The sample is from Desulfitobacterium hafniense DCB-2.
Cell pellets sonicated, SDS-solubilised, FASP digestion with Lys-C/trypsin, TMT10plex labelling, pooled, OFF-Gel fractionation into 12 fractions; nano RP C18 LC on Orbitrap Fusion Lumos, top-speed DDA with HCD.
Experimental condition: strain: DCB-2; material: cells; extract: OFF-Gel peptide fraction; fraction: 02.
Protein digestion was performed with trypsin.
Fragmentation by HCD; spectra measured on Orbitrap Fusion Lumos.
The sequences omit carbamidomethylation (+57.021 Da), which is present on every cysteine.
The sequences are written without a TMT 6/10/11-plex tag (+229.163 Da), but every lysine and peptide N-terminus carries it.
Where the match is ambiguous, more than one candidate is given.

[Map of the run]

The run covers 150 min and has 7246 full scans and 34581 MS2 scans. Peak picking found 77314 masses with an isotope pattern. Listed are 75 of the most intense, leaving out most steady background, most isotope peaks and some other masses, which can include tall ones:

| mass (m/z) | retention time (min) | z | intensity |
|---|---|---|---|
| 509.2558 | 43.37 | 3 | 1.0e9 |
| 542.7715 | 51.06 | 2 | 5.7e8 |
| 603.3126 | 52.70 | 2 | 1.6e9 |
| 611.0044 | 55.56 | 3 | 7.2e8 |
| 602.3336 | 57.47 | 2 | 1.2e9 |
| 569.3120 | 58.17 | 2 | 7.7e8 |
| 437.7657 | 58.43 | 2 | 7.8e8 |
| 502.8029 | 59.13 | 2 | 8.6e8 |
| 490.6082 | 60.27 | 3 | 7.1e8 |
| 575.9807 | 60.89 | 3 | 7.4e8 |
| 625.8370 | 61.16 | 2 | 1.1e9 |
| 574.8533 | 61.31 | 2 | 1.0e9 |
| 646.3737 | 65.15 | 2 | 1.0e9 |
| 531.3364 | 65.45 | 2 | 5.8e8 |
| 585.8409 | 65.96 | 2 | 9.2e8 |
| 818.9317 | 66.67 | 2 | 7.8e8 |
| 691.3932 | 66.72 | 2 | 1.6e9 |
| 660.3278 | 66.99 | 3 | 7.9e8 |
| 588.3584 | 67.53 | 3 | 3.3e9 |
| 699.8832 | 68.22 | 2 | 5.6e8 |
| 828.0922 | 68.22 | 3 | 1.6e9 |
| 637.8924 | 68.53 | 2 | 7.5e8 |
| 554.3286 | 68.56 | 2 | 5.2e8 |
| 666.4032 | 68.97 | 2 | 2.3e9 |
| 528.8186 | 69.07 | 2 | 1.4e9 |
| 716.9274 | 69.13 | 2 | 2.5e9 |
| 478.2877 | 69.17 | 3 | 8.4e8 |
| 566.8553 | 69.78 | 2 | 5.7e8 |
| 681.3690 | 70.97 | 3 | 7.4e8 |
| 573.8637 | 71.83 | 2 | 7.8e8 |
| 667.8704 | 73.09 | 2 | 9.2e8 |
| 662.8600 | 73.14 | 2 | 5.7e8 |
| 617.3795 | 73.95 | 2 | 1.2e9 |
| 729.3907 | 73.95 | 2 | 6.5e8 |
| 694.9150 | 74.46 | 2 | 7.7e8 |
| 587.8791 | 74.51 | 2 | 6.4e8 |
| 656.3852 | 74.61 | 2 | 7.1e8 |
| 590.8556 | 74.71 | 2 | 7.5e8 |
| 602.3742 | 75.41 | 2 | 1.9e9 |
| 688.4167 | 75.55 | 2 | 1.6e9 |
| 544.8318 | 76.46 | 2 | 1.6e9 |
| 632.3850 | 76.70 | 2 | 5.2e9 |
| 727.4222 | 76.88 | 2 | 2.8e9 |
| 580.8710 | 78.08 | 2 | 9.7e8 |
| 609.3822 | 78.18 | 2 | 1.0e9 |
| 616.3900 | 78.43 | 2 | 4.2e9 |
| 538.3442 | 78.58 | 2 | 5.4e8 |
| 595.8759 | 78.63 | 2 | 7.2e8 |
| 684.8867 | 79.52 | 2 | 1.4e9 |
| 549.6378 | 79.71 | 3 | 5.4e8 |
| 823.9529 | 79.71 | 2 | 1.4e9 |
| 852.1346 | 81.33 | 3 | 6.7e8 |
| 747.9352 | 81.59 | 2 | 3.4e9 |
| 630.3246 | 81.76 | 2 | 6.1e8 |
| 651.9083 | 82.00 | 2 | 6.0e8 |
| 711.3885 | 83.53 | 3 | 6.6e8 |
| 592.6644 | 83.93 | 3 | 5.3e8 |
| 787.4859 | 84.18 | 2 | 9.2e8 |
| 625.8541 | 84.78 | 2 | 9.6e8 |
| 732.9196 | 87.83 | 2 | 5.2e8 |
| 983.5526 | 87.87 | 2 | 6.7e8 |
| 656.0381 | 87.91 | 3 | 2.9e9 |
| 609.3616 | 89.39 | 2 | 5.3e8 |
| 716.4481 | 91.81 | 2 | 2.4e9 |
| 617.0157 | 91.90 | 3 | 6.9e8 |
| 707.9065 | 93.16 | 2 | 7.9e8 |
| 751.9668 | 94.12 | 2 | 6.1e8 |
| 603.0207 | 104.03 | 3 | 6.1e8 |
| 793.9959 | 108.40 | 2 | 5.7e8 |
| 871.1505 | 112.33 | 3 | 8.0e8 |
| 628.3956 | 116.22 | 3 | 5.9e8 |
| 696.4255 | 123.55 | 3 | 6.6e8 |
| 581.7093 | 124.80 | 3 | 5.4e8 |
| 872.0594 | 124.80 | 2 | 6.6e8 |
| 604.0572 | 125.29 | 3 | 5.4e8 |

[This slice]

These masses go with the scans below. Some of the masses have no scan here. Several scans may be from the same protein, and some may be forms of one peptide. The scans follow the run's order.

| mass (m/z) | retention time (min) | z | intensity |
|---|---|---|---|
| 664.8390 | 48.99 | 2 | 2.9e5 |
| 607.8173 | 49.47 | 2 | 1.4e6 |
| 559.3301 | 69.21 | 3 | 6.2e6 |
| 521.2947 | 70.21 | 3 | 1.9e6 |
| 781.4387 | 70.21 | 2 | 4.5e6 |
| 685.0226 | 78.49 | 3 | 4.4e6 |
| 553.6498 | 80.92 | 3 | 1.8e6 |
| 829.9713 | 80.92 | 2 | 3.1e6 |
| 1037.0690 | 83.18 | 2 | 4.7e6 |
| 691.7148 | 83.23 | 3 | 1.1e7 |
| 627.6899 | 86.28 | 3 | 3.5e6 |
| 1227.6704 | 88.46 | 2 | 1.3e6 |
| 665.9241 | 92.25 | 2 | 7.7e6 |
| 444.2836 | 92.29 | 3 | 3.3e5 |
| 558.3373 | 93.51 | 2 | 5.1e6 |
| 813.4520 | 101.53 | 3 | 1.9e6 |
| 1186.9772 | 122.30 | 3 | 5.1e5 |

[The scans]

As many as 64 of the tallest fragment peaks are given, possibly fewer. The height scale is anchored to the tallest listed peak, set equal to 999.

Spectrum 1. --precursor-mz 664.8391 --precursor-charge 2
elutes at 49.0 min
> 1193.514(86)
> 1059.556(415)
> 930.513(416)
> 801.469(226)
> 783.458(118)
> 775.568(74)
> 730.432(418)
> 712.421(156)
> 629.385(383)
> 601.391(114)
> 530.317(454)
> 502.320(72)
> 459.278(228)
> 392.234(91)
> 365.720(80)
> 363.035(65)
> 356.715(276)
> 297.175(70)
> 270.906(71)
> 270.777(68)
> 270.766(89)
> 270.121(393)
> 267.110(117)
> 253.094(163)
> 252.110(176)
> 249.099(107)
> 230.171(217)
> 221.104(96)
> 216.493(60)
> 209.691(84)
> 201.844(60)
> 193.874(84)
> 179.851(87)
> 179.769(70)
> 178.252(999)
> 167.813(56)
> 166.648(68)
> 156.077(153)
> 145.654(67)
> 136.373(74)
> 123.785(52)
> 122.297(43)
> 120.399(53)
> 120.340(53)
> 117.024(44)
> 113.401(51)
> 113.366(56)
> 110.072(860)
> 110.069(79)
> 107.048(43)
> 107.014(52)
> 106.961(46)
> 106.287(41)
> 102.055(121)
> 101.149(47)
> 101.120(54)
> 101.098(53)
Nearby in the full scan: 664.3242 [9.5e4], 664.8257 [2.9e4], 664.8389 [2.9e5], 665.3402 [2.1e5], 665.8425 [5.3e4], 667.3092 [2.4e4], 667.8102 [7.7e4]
Candidate sequences:
* TGAAVTAEEHN - 99%
From: Transketolase central region (Dhaf_4744, B8FYY7)
Annotation: 110.072 = immonium H | 530.317 = b4 | 730.432 = b6 | 930.513 = b8 | 1059.556 = b9 | 270.121 = y2 | 629.385 = b5 | 459.278 = b3 | 801.469 = b7 | 230.171 = tag ion | 252.110 = y2-H2O | 253.094 = y2-NH3 | 712.421 = b6-H2O | 102.055 = immonium E | 783.458 = b7-H2O | 267.110 = int EH | 601.391 = a5 | 249.099 = int EH-H2O | 502.320 = a4

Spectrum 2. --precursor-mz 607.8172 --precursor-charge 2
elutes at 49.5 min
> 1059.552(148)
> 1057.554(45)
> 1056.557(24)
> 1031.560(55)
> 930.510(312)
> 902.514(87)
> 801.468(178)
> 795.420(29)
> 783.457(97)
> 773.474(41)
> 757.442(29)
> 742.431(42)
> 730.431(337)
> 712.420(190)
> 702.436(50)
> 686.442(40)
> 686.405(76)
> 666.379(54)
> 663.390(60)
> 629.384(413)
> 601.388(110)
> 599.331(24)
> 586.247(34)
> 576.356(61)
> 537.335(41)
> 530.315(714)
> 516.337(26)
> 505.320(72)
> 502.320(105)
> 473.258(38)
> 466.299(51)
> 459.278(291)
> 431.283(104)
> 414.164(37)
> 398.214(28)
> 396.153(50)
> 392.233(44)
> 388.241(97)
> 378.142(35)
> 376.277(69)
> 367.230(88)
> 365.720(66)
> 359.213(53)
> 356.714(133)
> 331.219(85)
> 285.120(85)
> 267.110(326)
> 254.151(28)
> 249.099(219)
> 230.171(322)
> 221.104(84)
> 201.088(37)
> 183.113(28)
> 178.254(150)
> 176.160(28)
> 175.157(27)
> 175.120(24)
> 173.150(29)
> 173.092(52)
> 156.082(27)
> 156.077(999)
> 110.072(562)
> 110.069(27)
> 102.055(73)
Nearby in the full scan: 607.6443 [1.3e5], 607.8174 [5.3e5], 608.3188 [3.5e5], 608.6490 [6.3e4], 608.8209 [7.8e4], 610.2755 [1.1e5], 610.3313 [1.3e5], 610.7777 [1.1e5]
Against scan 1, this peptide measures about 114.04 Da lighter. Shared peaks include that scan's b3, b4, b5, b6, b7, b8 and b9. Moved by the same mass: scan 1's y2 to 156.077 (y1 here).
Candidate sequences:
* TGAAVTAEEH - 99%
From: Transketolase central region (Dhaf_4744, B8FYY7)
Annotation: 156.077 = y1 | 530.315 = b4 | 110.072 = immonium H | 629.384 = b5 | 730.431 = b6 | 267.110 = y2-H2O | 230.171 = tag ion | 930.510 = b8 | 459.278 = b3 | 712.420 = b6-H2O | 801.468 = b7 | 1059.552 = b9 | 601.388 = a5 | 502.320 = a4 | 431.283 = a3 | 388.241 = b2 | 783.457 = b7-H2O | 902.514 = a8 | 285.120 = y2 | 331.219 = b1 | 102.055 = immonium E | 1031.560 = a9 | 173.092 = int TA | 702.436 = a6 | 396.153 = y3-H2O | 773.474 = a7 | 201.088 = int AE | 414.164 = y3 | 586.247 = y5

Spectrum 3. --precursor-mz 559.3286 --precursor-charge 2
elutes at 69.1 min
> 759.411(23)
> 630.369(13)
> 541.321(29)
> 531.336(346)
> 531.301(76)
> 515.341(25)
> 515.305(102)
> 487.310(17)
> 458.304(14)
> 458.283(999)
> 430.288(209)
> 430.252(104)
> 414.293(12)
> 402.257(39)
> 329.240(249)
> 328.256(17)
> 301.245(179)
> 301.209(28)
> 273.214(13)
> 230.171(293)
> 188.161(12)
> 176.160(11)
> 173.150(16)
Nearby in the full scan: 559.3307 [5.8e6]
Candidate sequences:
* EASLELAR - 60%
From: Antitoxin (Dhaf_0122, B8FZA8), if the peptide is right
Annotation: 230.171 = tag ion | 430.252 = b2 | 402.257 = a2 | 759.411 = b5 | 630.369 = b4

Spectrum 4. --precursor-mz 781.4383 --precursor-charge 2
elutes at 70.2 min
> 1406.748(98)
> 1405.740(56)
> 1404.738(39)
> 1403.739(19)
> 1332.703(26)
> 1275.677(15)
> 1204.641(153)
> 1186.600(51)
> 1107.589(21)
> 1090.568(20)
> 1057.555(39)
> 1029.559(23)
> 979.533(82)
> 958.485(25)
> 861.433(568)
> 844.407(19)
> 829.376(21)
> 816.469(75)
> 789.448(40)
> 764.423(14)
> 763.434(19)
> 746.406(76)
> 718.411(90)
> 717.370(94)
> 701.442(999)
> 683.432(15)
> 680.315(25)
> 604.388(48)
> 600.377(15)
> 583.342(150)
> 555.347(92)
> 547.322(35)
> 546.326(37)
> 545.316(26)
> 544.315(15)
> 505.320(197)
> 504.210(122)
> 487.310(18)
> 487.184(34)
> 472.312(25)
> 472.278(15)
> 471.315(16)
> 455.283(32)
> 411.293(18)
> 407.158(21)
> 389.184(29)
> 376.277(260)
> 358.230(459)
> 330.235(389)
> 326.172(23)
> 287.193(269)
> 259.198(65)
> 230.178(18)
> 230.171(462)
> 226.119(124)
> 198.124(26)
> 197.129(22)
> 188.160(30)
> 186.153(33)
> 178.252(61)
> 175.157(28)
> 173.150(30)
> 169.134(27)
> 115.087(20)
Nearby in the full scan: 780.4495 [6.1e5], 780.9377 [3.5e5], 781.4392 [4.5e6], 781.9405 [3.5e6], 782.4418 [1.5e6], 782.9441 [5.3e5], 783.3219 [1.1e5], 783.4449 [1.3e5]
Candidate sequences:
* GAPQYDPVEK - 99%
From: 4Fe-4S ferredoxin iron-sulfur binding domain protein (Dhaf_3470, B8FQ27)
Annotation: 701.442 = y4 | 861.433 = b6 | 230.171 = tag ion | 358.230 = b2 | 330.235 = a2 | 287.193 = b1 | 376.277 = y1 | 505.320 = y2 | 1204.641 = y8 | 583.342 = b4 | 226.119 = int PQ | 504.210 = int PQYD | 555.347 = a4 | 718.411 = a5 | 979.533 = y6 | 746.406 = b5 | 816.469 = y5 | 259.198 = a1 | 1186.600 = b9 | 604.388 = y3 | 1057.555 = b8 | 455.283 = b3 | 389.184 = int PQY | 169.134 = int PV-CO | 198.124 = int PQ-CO | 958.485 = b7 | 326.172 = int PVE | 1029.559 = a8 | 197.129 = int PV | 407.158 = int QYD | 1107.589 = y7 | 1090.568 = y7-NH3 | 844.407 = b6-NH3 | 487.310 = y2-H2O | 1275.677 = y9 | 683.432 = y4-H2O

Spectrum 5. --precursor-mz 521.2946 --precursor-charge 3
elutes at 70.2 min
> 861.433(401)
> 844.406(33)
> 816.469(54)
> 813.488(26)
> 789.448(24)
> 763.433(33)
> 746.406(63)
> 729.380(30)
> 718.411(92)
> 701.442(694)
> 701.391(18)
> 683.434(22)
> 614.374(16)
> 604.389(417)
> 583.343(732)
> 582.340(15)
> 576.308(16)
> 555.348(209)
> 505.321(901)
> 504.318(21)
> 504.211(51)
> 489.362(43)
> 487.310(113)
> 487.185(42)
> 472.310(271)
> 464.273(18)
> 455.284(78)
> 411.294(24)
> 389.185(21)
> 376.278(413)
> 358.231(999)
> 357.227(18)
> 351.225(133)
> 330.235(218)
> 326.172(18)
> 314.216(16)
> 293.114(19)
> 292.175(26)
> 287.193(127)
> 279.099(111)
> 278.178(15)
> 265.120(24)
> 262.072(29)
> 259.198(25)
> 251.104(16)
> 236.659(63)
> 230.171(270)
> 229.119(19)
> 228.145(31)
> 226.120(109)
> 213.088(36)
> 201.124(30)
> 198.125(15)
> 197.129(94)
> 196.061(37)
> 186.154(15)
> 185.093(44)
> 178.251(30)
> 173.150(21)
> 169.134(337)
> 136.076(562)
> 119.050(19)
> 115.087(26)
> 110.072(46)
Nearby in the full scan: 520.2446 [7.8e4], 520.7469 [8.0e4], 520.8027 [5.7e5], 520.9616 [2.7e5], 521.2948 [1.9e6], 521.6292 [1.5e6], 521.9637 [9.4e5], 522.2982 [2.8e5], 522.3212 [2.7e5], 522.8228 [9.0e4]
The same neutral mass as scan 4, in a different charge state and at about the same time. The peaks in common include scan 4's b4, b5, b6, y1, y2, y3, y4 and y5.
Candidate sequences:
* GAPQYDPVEK - 99%
From: 4Fe-4S ferredoxin iron-sulfur binding domain protein (Dhaf_3470, B8FQ27)
Annotation: 358.231 = b2 | 505.321 = y2 | 583.343 = b4 | 701.442 = y4 | 136.076 = immonium Y | 604.389 = y3 | 376.278 = y1 | 861.433 = b6 | 169.134 = int PV-CO | 230.171 = tag ion | 330.235 = a2 | 555.348 = a4 | 351.225 = y4^2+ | 287.193 = b1 | 487.310 = y2-H2O | 279.099 = int YD | 226.120 = int PQ | 197.129 = int PV | 718.411 = a5 | 455.284 = b3 | 746.406 = b5 | 816.469 = y5 | 504.211 = int PQYD | 185.093 = int DP-CO | 213.088 = int DP | 844.406 = b6-NH3 | 201.124 = int VE-CO | 729.380 = b5-NH3 | 259.198 = a1 | 683.434 = y4-H2O | 389.185 = int PQY | 229.119 = int VE | 326.172 = int PVE | 251.104 = int YD-CO | 198.125 = int PQ-CO

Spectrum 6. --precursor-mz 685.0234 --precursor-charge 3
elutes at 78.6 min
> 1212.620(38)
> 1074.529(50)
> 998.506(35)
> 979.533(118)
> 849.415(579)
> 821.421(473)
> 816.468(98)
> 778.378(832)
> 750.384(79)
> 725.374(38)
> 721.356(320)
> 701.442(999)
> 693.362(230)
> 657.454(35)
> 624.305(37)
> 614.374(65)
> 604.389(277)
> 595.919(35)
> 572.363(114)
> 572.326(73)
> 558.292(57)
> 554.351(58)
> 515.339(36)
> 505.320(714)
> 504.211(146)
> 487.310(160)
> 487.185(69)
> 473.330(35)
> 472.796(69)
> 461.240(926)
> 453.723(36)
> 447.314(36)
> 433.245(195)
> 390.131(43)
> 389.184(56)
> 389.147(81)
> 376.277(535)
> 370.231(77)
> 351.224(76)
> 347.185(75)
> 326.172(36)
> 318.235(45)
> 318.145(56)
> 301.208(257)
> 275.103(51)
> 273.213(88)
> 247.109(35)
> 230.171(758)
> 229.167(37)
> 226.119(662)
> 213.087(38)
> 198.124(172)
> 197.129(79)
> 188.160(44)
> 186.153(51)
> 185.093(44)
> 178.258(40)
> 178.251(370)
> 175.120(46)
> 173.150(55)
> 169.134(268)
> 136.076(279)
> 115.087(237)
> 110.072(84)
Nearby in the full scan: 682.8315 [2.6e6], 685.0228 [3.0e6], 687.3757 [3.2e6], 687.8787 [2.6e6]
Against scan 4, the neutral mass is about 491.19 Da heavier. Shared peaks include scan 4's y1, y2, y3, y4, y5 and y6. Shifted by that mass: scan 4's b1 to 778.378 (b5 here), b2 to 849.415 (b6 here), b4 to 1074.529 (b8 here).
Candidate sequences:
* ACPYGAPQYDPVEK - 99%
From: 4Fe-4S ferredoxin iron-sulfur binding domain protein (Dhaf_3470, B8FQ27)
Annotation: 701.442 = y4 | 461.240 = b2 | 778.378 = b5 | 230.171 = tag ion | 505.320 = y2 | 226.119 = int PQ | 849.415 = b6 | 376.277 = y1 | 821.421 = a6 | 721.356 = b4 | 136.076 = immonium Y | 604.389 = y3 | 169.134 = int PV-CO | 301.208 = b1 | 693.362 = a4 | 433.245 = a2 | 198.124 = int PQ-CO | 487.310 = y2-H2O | 504.211 = int PQYD | 979.533 = y6 | 816.468 = y5 | 273.213 = a1 | 197.129 = int PV | 750.384 = a5 | 351.224 = y4^2+ | 558.292 = b3 | 318.145 = int PYG | 389.184 = int PQY | 1074.529 = b8 | 185.093 = int DP-CO | 213.087 = int DP | 326.172 = int PVE

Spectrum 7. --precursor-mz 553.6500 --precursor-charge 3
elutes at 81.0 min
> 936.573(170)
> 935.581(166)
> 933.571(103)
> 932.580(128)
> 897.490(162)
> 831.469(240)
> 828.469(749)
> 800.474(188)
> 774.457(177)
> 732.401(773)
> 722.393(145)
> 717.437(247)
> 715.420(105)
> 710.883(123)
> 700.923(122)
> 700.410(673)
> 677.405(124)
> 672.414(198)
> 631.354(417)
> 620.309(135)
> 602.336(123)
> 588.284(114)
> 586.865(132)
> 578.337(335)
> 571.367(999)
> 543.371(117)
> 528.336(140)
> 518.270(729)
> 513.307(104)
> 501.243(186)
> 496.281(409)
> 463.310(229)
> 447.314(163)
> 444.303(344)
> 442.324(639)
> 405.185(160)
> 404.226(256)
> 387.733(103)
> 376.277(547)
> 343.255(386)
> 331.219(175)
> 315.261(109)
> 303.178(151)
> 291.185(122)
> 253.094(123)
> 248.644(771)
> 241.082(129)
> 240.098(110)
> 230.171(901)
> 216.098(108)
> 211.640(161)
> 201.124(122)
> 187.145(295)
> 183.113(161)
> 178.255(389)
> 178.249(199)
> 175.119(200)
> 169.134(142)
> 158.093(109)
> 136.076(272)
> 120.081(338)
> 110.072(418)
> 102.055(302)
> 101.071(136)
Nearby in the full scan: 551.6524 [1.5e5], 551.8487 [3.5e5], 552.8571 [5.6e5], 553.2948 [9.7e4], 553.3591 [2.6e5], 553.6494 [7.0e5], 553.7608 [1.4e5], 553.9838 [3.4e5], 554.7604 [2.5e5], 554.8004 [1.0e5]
Candidate sequences:
* LVEEQVTLNTAGR - 99%
From: tRNA pseudouridine synthase A (truA, B8FTY6)
Annotation: 571.367 = b3 | 230.171 = tag ion | 732.401 = y7 | 828.469 = b5 | 518.270 = y5 | 700.410 = b4 | 442.324 = b2 | 631.354 = y6 | 343.255 = b1 | 102.055 = immonium E | 404.226 = y4 | 831.469 = y8 | 175.119 = y1 | 672.414 = a4 | 800.474 = a5 | 501.243 = y5-NH3 | 303.178 = y3 | 101.071 = immonium Q | 543.371 = a3 | 315.261 = a1 | 158.093 = y1-NH3

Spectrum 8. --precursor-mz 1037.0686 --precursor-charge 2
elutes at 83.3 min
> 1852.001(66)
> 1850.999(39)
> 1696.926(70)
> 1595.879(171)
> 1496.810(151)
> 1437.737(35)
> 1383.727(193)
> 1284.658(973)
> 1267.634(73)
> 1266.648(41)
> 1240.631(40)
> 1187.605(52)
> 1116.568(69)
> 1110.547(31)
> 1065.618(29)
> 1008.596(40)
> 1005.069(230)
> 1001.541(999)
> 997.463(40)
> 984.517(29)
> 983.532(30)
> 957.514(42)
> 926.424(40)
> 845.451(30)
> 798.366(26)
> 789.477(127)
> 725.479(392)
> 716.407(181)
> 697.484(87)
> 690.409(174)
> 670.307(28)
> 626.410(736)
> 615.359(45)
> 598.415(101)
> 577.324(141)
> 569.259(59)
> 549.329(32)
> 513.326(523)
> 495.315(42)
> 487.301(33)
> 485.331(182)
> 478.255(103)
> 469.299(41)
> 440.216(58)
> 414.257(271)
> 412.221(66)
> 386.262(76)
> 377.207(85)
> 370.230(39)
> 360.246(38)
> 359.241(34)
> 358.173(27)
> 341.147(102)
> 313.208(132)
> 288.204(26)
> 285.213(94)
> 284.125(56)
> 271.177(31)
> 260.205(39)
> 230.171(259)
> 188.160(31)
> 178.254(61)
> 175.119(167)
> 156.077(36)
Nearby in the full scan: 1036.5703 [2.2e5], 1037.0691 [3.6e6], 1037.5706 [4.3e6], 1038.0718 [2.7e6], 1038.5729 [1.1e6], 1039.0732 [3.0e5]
Candidate sequences:
* M[Oxidation]TVLVPADGVETQQAIR - 99%
From: Transketolase central region (Dhaf_4744, B8FYY7)
Annotation: 1001.541 = y9 | 1284.658 = y12 | 626.410 = b4-CH4SO | 513.326 = b3-CH4SO | 725.479 = b5-CH4SO | 414.257 = b2-CH4SO | 230.171 = tag ion | 1005.069 = precursor-CH4SO^2+ | 1383.727 = y13 | 716.407 = y6 | 690.409 = b4 | 1595.879 = y15 | 175.119 = y1 | 1496.810 = y14 | 577.324 = b3 | 789.477 = b5 | 478.255 = b2 | 341.147 = int PADG | 377.207 = b1 | 1267.634 = y12-NH3 | 1696.926 = y16 | 1116.568 = y10 | 569.259 = int PADGVE | 440.216 = int PADGV | 284.125 = int PAD | 1187.605 = y11 | 615.359 = y5 | 1266.648 = y12-H2O | 1008.596 = b8-CH4SO | 359.241 = y3 | 487.301 = y4 | 549.329 = a3 | 271.177 = y2-NH3 | 845.451 = y7 | 983.532 = y9-H2O | 984.517 = y9-NH3 | 1065.618 = b9-CH4SO | 358.173 = int TQQ | 288.204 = y2

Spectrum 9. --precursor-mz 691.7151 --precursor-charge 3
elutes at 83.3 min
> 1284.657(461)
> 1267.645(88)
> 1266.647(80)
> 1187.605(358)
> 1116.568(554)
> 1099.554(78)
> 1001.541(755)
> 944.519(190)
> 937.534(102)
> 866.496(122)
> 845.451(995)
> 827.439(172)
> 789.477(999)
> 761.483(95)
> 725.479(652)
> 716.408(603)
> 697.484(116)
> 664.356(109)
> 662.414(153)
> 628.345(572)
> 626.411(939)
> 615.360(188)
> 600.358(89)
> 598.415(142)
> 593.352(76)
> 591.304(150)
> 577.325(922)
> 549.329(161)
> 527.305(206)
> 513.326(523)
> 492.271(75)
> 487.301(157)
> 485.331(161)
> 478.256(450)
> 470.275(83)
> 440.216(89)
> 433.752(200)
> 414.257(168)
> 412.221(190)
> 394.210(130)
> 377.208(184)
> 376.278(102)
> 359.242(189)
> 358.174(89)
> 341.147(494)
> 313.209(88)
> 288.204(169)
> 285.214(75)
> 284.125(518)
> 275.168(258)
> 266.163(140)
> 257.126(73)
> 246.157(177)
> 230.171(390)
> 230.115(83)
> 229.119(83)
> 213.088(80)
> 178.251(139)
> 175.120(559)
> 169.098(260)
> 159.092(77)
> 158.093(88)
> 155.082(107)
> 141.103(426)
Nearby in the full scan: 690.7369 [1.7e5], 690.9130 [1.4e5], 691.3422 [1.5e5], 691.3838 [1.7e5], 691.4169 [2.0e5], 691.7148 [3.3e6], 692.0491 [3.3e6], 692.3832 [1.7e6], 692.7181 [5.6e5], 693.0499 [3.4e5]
Same neutral mass as scan 8, in a different charge state and at about the same time. Shared peaks include scan 8's y4, y5, y6, y7, y9, y10, y11 and y12.
Candidate sequences:
* M[Oxidation]TVLVPADGVETQQAIR - 99%
From: Transketolase central region (Dhaf_4744, B8FYY7)
Annotation: 789.477 = b5 | 845.451 = y7 | 626.411 = b4-CH4SO | 577.325 = b3 | 1001.541 = y9 | 725.479 = b5-CH4SO | 716.408 = y6 | 175.120 = y1 | 1116.568 = y10 | 513.326 = b3-CH4SO | 284.125 = int PAD | 341.147 = int PADG | 1284.657 = y12 | 478.256 = b2 | 141.103 = int PA-CO | 230.171 = tag ion | 1187.605 = y11 | 169.098 = int PA | 944.519 = y8 | 359.242 = y3 | 615.360 = y5 | 377.208 = b1 | 827.439 = y7-H2O | 288.204 = y2 | 414.257 = b2-CH4SO | 549.329 = a3 | 487.301 = y4 | 761.483 = a5 | 440.216 = int PADGV | 358.174 = int TQQ | 1267.645 = y12-H2O isotope | 158.093 = y1-NH3 | 229.119 = int VE | 230.115 = int TQ | 470.275 = y4-NH3 | 1266.647 = y12-H2O | 492.271 = y9-H2O^2+ | 257.126 = int QQ

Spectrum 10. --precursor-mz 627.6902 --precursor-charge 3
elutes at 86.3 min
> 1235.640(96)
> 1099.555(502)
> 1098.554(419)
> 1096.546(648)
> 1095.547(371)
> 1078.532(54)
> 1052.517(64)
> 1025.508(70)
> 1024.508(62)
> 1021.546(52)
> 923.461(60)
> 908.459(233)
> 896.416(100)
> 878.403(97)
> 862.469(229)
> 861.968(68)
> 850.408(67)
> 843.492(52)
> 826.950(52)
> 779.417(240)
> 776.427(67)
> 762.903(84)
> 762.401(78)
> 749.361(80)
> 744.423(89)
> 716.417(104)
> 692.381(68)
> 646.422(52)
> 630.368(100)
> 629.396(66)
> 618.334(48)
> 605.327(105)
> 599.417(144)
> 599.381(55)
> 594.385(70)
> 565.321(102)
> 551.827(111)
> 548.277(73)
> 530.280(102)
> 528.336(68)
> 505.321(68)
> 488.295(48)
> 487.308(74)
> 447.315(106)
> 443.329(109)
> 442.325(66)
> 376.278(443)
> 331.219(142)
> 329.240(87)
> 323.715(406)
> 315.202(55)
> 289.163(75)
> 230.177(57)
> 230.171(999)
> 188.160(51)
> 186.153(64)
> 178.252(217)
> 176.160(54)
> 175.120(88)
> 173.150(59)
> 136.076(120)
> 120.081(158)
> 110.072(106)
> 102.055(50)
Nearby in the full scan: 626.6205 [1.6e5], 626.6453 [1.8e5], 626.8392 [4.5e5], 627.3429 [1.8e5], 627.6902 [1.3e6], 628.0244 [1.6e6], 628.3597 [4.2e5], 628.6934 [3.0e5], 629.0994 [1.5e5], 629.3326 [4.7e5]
Candidate sequences:
* TFSVDEIVDNRK - 99%
From: Uncharacterized protein (Dhaf_4181, B8FTU7)
Annotation: 230.171 = tag ion | 376.278 = y1 | 323.715 = y3^2+ | 779.417 = b5 | 908.459 = b6 | 120.081 = immonium F | 331.219 = b1 | 551.827 = y7^2+ | 565.321 = b3 | 1235.640 = b9 | 744.423 = y4-NH3 | 487.308 = y6^2+ | 629.396 = y3-NH3 | 315.202 = y3-NH3^2+ | 843.492 = y5-NH3 | 646.422 = y3 | 1021.546 = b7 | 102.055 = immonium E

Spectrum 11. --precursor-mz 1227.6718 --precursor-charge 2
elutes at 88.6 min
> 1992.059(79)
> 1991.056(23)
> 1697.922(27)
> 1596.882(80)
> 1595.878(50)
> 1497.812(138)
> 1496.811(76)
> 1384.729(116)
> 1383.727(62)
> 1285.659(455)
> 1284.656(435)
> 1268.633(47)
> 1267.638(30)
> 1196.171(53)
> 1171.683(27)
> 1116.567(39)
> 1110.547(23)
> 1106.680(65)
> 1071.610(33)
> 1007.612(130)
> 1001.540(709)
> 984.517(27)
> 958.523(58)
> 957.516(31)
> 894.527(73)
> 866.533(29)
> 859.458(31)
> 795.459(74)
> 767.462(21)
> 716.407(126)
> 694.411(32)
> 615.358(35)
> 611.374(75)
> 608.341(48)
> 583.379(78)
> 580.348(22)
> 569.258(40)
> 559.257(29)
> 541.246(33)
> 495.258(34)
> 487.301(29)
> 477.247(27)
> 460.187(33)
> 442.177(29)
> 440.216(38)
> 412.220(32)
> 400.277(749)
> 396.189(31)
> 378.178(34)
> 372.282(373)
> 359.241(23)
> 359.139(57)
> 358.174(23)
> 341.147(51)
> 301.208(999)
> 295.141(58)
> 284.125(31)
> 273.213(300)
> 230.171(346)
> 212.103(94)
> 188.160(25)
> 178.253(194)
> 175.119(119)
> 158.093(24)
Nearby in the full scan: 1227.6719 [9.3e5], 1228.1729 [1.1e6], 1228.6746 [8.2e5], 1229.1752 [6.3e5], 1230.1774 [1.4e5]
Compared with scan 9, this peptide measures about 381.21 Da heavier. Shared peaks include scan 9's y1, y3, y4, y5, y6, y9, y10 and y12. Moved by the same mass: that scan's b2 to 859.458 (b6 here), b3 to 958.523 (b7 here).
Candidate sequences:
* AVPNM[Oxidation]TVLVPADGVETQQAIR - 99%
From: Transketolase central region (Dhaf_4744, B8FYY7)
Annotation: 301.208 = b1 | 400.277 = b2 | 1001.540 = y9 | 1285.659 = y12 isotope | 1284.656 = y12 | 372.282 = a2 | 230.171 = tag ion | 273.213 = a1 | 1007.612 = b8-CH4SO | 716.407 = y6 | 175.119 = y1 | 212.103 = int PN | 1596.882 = y15 isotope | 583.379 = a4 | 1496.811 = y14 | 611.374 = b4 | 795.459 = b6-CH4SO | 894.527 = b7-CH4SO | 1106.680 = b9-CH4SO | 1383.727 = y13 | 958.523 = b7 | 359.139 = int PNM[Oxidation] | 341.147 = int PADG | 1595.878 = y15 | 1268.633 = y12-NH3 isotope | 569.258 = int PADGVE | 1116.567 = y10 | 440.216 = int PADGV | 615.358 = y5 | 1071.610 = b8 | 460.187 = int PNM[Oxidation]T | 694.411 = b5-CH4SO | 284.125 = int PAD | 859.458 = b6 | 1267.638 = y12-NH3 | 559.257 = int PNM[Oxidation]TV | 487.301 = y4 | 984.517 = y9-NH3 | 158.093 = y1-NH3 | 358.174 = int TQQ | 1991.056 = y19-CH4SO | 359.241 = y3

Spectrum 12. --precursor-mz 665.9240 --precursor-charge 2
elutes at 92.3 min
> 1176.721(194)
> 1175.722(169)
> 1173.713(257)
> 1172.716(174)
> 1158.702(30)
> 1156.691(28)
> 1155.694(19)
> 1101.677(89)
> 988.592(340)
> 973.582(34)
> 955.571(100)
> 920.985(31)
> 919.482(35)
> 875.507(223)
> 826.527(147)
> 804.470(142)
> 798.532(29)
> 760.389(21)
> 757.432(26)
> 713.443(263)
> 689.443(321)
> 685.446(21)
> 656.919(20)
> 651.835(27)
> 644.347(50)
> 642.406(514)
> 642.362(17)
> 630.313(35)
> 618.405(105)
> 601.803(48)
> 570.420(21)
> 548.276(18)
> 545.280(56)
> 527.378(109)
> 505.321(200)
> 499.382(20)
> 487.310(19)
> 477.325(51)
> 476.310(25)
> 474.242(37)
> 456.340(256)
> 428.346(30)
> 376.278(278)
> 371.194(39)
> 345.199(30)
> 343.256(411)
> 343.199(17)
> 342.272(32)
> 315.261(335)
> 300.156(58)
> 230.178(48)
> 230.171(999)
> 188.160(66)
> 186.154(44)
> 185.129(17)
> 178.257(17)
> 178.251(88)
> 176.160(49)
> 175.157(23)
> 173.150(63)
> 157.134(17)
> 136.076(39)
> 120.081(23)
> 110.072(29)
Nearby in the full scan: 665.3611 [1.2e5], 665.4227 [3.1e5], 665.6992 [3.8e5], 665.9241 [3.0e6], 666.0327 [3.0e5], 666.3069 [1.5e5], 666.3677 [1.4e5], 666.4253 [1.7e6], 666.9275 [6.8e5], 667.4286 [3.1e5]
Candidate sequences:
* ILADAIEK - 99%
From: RNA polymerase, sigma 28 subunit, FliA/WhiG (Dhaf_4127, B8FTP4)
Annotation: 230.171 = tag ion | 642.406 = b4 | 343.256 = b1 | 988.592 = y7 | 315.261 = a1 | 689.443 = y4 | 376.278 = y1 | 713.443 = b5 | 456.340 = b2 | 875.507 = y6 | 505.321 = y2 | 826.527 = b6 | 804.470 = y5 | 527.378 = b3 | 618.405 = y3 | 955.571 = b7 | 300.156 = int LAD | 371.194 = int LADA | 428.346 = a2 | 798.532 = a6 | 685.446 = a5 | 656.919 = precursor-H2O^2+ | 499.382 = a3 | 487.310 = y2-H2O | 157.134 = int LA-CO | 185.129 = int LA

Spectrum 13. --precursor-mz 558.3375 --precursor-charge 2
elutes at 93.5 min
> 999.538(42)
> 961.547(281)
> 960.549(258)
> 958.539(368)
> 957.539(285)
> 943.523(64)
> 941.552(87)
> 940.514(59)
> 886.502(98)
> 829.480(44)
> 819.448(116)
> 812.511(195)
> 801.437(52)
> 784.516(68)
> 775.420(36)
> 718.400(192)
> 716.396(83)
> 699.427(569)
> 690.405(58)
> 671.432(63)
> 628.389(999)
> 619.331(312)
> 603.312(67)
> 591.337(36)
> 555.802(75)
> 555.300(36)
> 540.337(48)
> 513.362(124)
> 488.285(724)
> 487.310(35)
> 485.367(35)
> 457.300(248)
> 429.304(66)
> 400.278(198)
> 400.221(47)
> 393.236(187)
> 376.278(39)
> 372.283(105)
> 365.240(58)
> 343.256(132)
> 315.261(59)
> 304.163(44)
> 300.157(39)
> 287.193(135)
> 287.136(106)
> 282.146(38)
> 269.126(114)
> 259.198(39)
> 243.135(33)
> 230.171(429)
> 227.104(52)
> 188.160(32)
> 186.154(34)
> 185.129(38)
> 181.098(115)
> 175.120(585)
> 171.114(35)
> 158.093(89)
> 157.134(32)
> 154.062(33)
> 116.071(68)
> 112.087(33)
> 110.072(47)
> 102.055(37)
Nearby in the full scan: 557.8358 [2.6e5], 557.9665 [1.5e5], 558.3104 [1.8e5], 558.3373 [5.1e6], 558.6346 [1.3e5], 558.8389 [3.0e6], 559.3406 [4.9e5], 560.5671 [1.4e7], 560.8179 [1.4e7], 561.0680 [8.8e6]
Candidate sequences:
* GLLDALER - 99%
From: RNA polymerase, sigma 28 subunit, FliA/WhiG (Dhaf_4127, B8FTP4)
Annotation: 628.389 = b4 | 488.285 = y4 | 175.120 = y1 | 699.427 = b5 | 230.171 = tag ion | 400.278 = b2 | 812.511 = b6 | 287.193 = b1 | 513.362 = b3 | 287.136 = y2-NH3 | 372.283 = a2 | 158.093 = y1-NH3 | 941.552 = b7 | 716.396 = y6 | 784.516 = a6 | 603.312 = y5 | 671.432 = a5 | 400.221 = y3-NH3 | 829.480 = y7 | 304.163 = y2 | 259.198 = a1 | 300.157 = int LDA | 185.129 = int AL | 102.055 = immonium E | 485.367 = a3 | 112.087 = immonium R-NH3 | 243.135 = int LE | 157.134 = int AL-CO

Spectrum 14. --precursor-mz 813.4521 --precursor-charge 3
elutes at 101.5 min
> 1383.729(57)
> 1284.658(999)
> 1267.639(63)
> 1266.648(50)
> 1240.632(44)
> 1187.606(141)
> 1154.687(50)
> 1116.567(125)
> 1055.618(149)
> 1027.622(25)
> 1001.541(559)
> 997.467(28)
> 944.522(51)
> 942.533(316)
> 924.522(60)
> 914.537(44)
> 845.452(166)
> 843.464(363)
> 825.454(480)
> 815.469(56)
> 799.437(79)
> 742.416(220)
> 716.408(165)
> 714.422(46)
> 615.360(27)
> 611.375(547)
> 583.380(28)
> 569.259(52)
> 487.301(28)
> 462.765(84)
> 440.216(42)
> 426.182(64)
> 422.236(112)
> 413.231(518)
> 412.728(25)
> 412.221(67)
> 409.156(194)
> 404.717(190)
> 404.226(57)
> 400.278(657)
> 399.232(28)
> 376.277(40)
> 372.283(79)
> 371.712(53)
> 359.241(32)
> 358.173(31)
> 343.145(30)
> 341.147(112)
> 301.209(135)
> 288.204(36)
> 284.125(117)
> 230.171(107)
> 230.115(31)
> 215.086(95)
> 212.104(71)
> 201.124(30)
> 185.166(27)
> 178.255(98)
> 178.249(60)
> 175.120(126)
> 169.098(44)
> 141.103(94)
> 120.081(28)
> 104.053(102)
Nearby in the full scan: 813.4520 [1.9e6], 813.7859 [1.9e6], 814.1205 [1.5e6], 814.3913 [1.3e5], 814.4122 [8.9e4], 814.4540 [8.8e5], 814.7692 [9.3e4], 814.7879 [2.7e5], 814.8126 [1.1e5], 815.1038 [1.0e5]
Against scan 11, this peptide measures about 15.99 Da lighter. Shared peaks include that scan's y3, y4, y5, y6, y9, y10, y12 and y13. Moved by the same mass: that scan's b6 to 843.464, b7 to 942.533, b8 to 1055.618.
Candidate sequences:
* AVPNMTVLVPADGVETQQAIR - 99%
From: Transketolase central region (Dhaf_4744, B8FYY7)
Annotation: 1284.658 = y12 | 400.278 = b2 | 1001.541 = y9 | 611.375 = b4 | 825.454 = b6-H2O | 843.464 = b6 | 942.533 = b7 | 742.416 = b5 | 845.452 = y7 | 716.408 = y6 | 1055.618 = b8 | 1187.606 = y11 | 301.209 = b1 | 175.120 = y1 | 1116.567 = y10 | 284.125 = int PAD | 341.147 = int PADG | 230.171 = tag ion | 104.053 = immonium M | 141.103 = int PA-CO | 372.283 = a2 | 212.104 = int PN | 1267.639 = y12-NH3 | 924.522 = b7-H2O | 1383.729 = y13 | 815.469 = a6 | 569.259 = int PADGVE | 944.522 = y8 | 1266.648 = y12-H2O | 1154.687 = b9 | 714.422 = a5 | 169.098 = int PA | 914.537 = a7 | 440.216 = int PADGV | 288.204 = y2 | 359.241 = y3 | 230.115 = int TQ | 358.173 = int TQQ | 201.124 = int TV | 343.145 = int PNM | 583.380 = a4 | 487.301 = y4 | 615.360 = y5 | 1027.622 = a8

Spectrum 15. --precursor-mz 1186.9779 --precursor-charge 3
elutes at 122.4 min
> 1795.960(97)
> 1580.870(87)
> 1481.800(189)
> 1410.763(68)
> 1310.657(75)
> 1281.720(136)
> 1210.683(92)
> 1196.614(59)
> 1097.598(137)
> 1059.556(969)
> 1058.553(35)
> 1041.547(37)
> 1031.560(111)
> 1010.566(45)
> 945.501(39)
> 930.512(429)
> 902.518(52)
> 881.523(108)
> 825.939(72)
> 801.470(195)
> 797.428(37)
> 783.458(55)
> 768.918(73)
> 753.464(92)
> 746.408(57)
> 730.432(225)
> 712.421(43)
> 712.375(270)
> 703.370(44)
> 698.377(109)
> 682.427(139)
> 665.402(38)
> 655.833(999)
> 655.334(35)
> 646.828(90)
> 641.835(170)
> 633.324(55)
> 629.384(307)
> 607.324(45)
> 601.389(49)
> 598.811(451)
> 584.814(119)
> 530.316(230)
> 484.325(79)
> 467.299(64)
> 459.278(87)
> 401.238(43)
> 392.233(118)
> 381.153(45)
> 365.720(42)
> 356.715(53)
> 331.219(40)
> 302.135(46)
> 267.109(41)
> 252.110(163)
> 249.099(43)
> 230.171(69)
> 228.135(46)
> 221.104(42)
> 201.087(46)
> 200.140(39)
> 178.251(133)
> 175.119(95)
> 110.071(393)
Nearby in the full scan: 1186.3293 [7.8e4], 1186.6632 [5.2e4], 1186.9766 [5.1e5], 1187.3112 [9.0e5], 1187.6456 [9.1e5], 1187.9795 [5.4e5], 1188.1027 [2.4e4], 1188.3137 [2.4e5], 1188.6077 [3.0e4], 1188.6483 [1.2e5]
Compared with scan 1, this peptide measures about 2230.25 Da heavier. Recurring here: scan 1's b3, b4, b5, b6, b7, b8 and b9.
Candidate sequences:
* TGAAVTAEEHNIIGGLGSAVAEALSEQAPTPLVR - 99%
From: Transketolase central region (Dhaf_4744, B8FYY7)
Annotation: 655.833 = b11^2+ | 1059.556 = b9 | 598.811 = b10^2+ | 930.512 = b8 | 110.071 = immonium H | 629.384 = b5 | 712.375 = b12^2+ | 530.316 = b4 | 730.432 = b6 | 801.470 = b7 | 1481.800 = y14 | 252.110 = int HN | 682.427 = y6 | 1097.598 = y10 | 1281.720 = y12 | 1031.560 = a9 | 881.523 = y8 | 1795.960 = y18 | 175.119 = y1 | 753.464 = y7 | 1210.683 = y11 | 646.828 = b11-H2O^2+ | 1580.870 = y15 | 459.278 = b3 | 484.325 = y4 | 1310.657 = b11 | 768.918 = b13^2+ | 825.939 = b15^2+ | 230.171 = tag ion | 1410.763 = y13 | 467.299 = y4-NH3 | 1196.614 = b10 | 783.458 = b7-H2O | 902.518 = a8 | 601.389 = a5 | 302.135 = int TAE | 228.135 = int NI | 201.087 = int AE | 381.153 = int EHN | 1010.566 = y9 | 703.370 = b12-H2O^2+ | 712.421 = b6-H2O | 249.099 = int EH-H2O | 267.109 = int EH | 331.219 = b1 | 200.140 = int NI-CO | 945.501 = b18-H2O^2+ | 665.402 = y6-NH3 | 1041.547 = b9-H2O | 797.428 = b14^2+

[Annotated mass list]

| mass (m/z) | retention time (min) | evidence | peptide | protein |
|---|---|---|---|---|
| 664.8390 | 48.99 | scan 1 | TGAAVTAEEHN | Transketolase central region (B8FYY7) |
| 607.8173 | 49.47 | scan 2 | TGAAVTAEEH | Transketolase central region (B8FYY7) |
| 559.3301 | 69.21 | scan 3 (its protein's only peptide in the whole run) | EASLELAR (uncertain) | Antitoxin (B8FZA8), if the peptide is right (rests on one peptide) |
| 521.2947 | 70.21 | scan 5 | GAPQYDPVEK | 4Fe-4S ferredoxin iron-sulfur binding domain protein (B8FQ27) |
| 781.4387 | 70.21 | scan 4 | GAPQYDPVEK | 4Fe-4S ferredoxin iron-sulfur binding domain protein (B8FQ27) |
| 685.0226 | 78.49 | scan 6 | ACPYGAPQYDPVEK | 4Fe-4S ferredoxin iron-sulfur binding domain protein (B8FQ27) |
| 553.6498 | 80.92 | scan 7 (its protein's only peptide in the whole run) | LVEEQVTLNTAGR | truA (rests on one peptide) |
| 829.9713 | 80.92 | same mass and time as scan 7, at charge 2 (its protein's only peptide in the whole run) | LVEEQVTLNTAGR | truA (rests on one peptide) |
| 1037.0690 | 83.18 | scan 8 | M[Oxidation]TVLVPADGVETQQAIR | Transketolase central region (B8FYY7) |
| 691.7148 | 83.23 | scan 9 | M[Oxidation]TVLVPADGVETQQAIR | Transketolase central region (B8FYY7) |
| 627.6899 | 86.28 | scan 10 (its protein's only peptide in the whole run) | TFSVDEIVDNRK | Uncharacterized protein (B8FTU7) (rests on one peptide) |
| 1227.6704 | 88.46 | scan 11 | AVPNM[Oxidation]TVLVPADGVETQQAIR | Transketolase central region (B8FYY7) |
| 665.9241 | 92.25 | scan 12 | ILADAIEK | RNA polymerase, sigma 28 subunit, FliA/WhiG (B8FTP4) |
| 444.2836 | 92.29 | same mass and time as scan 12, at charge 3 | ILADAIEK | RNA polymerase, sigma 28 subunit, FliA/WhiG (B8FTP4) |
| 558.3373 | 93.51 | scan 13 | GLLDALER | RNA polymerase, sigma 28 subunit, FliA/WhiG (B8FTP4) |
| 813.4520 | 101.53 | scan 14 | AVPNMTVLVPADGVETQQAIR | Transketolase central region (B8FYY7) |
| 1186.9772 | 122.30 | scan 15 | TGAAVTAEEHNIIGGLGSAVAEALSEQAPTPLVR | Transketolase central region (B8FYY7) |

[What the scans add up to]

- Scans 1, 2, 8, 9, 11, 14 and 15: 5 peptides of Transketolase central region (Dhaf_4744, B8FYY7). These scans cover residues 129-149 and 240-273 of its 311 residues.
- Scans 4, 5 and 6: 2 peptides of 4Fe-4S ferredoxin iron-sulfur binding domain protein (Dhaf_3470, B8FQ27). These scans cover residues 98-111 of its 182 residues.
- Scans 12 and 13: 2 peptides of RNA polymerase, sigma 28 subunit, FliA/WhiG (Dhaf_4127, B8FTP4). These scans cover residues 52-59 and 185-192 of its 248 residues.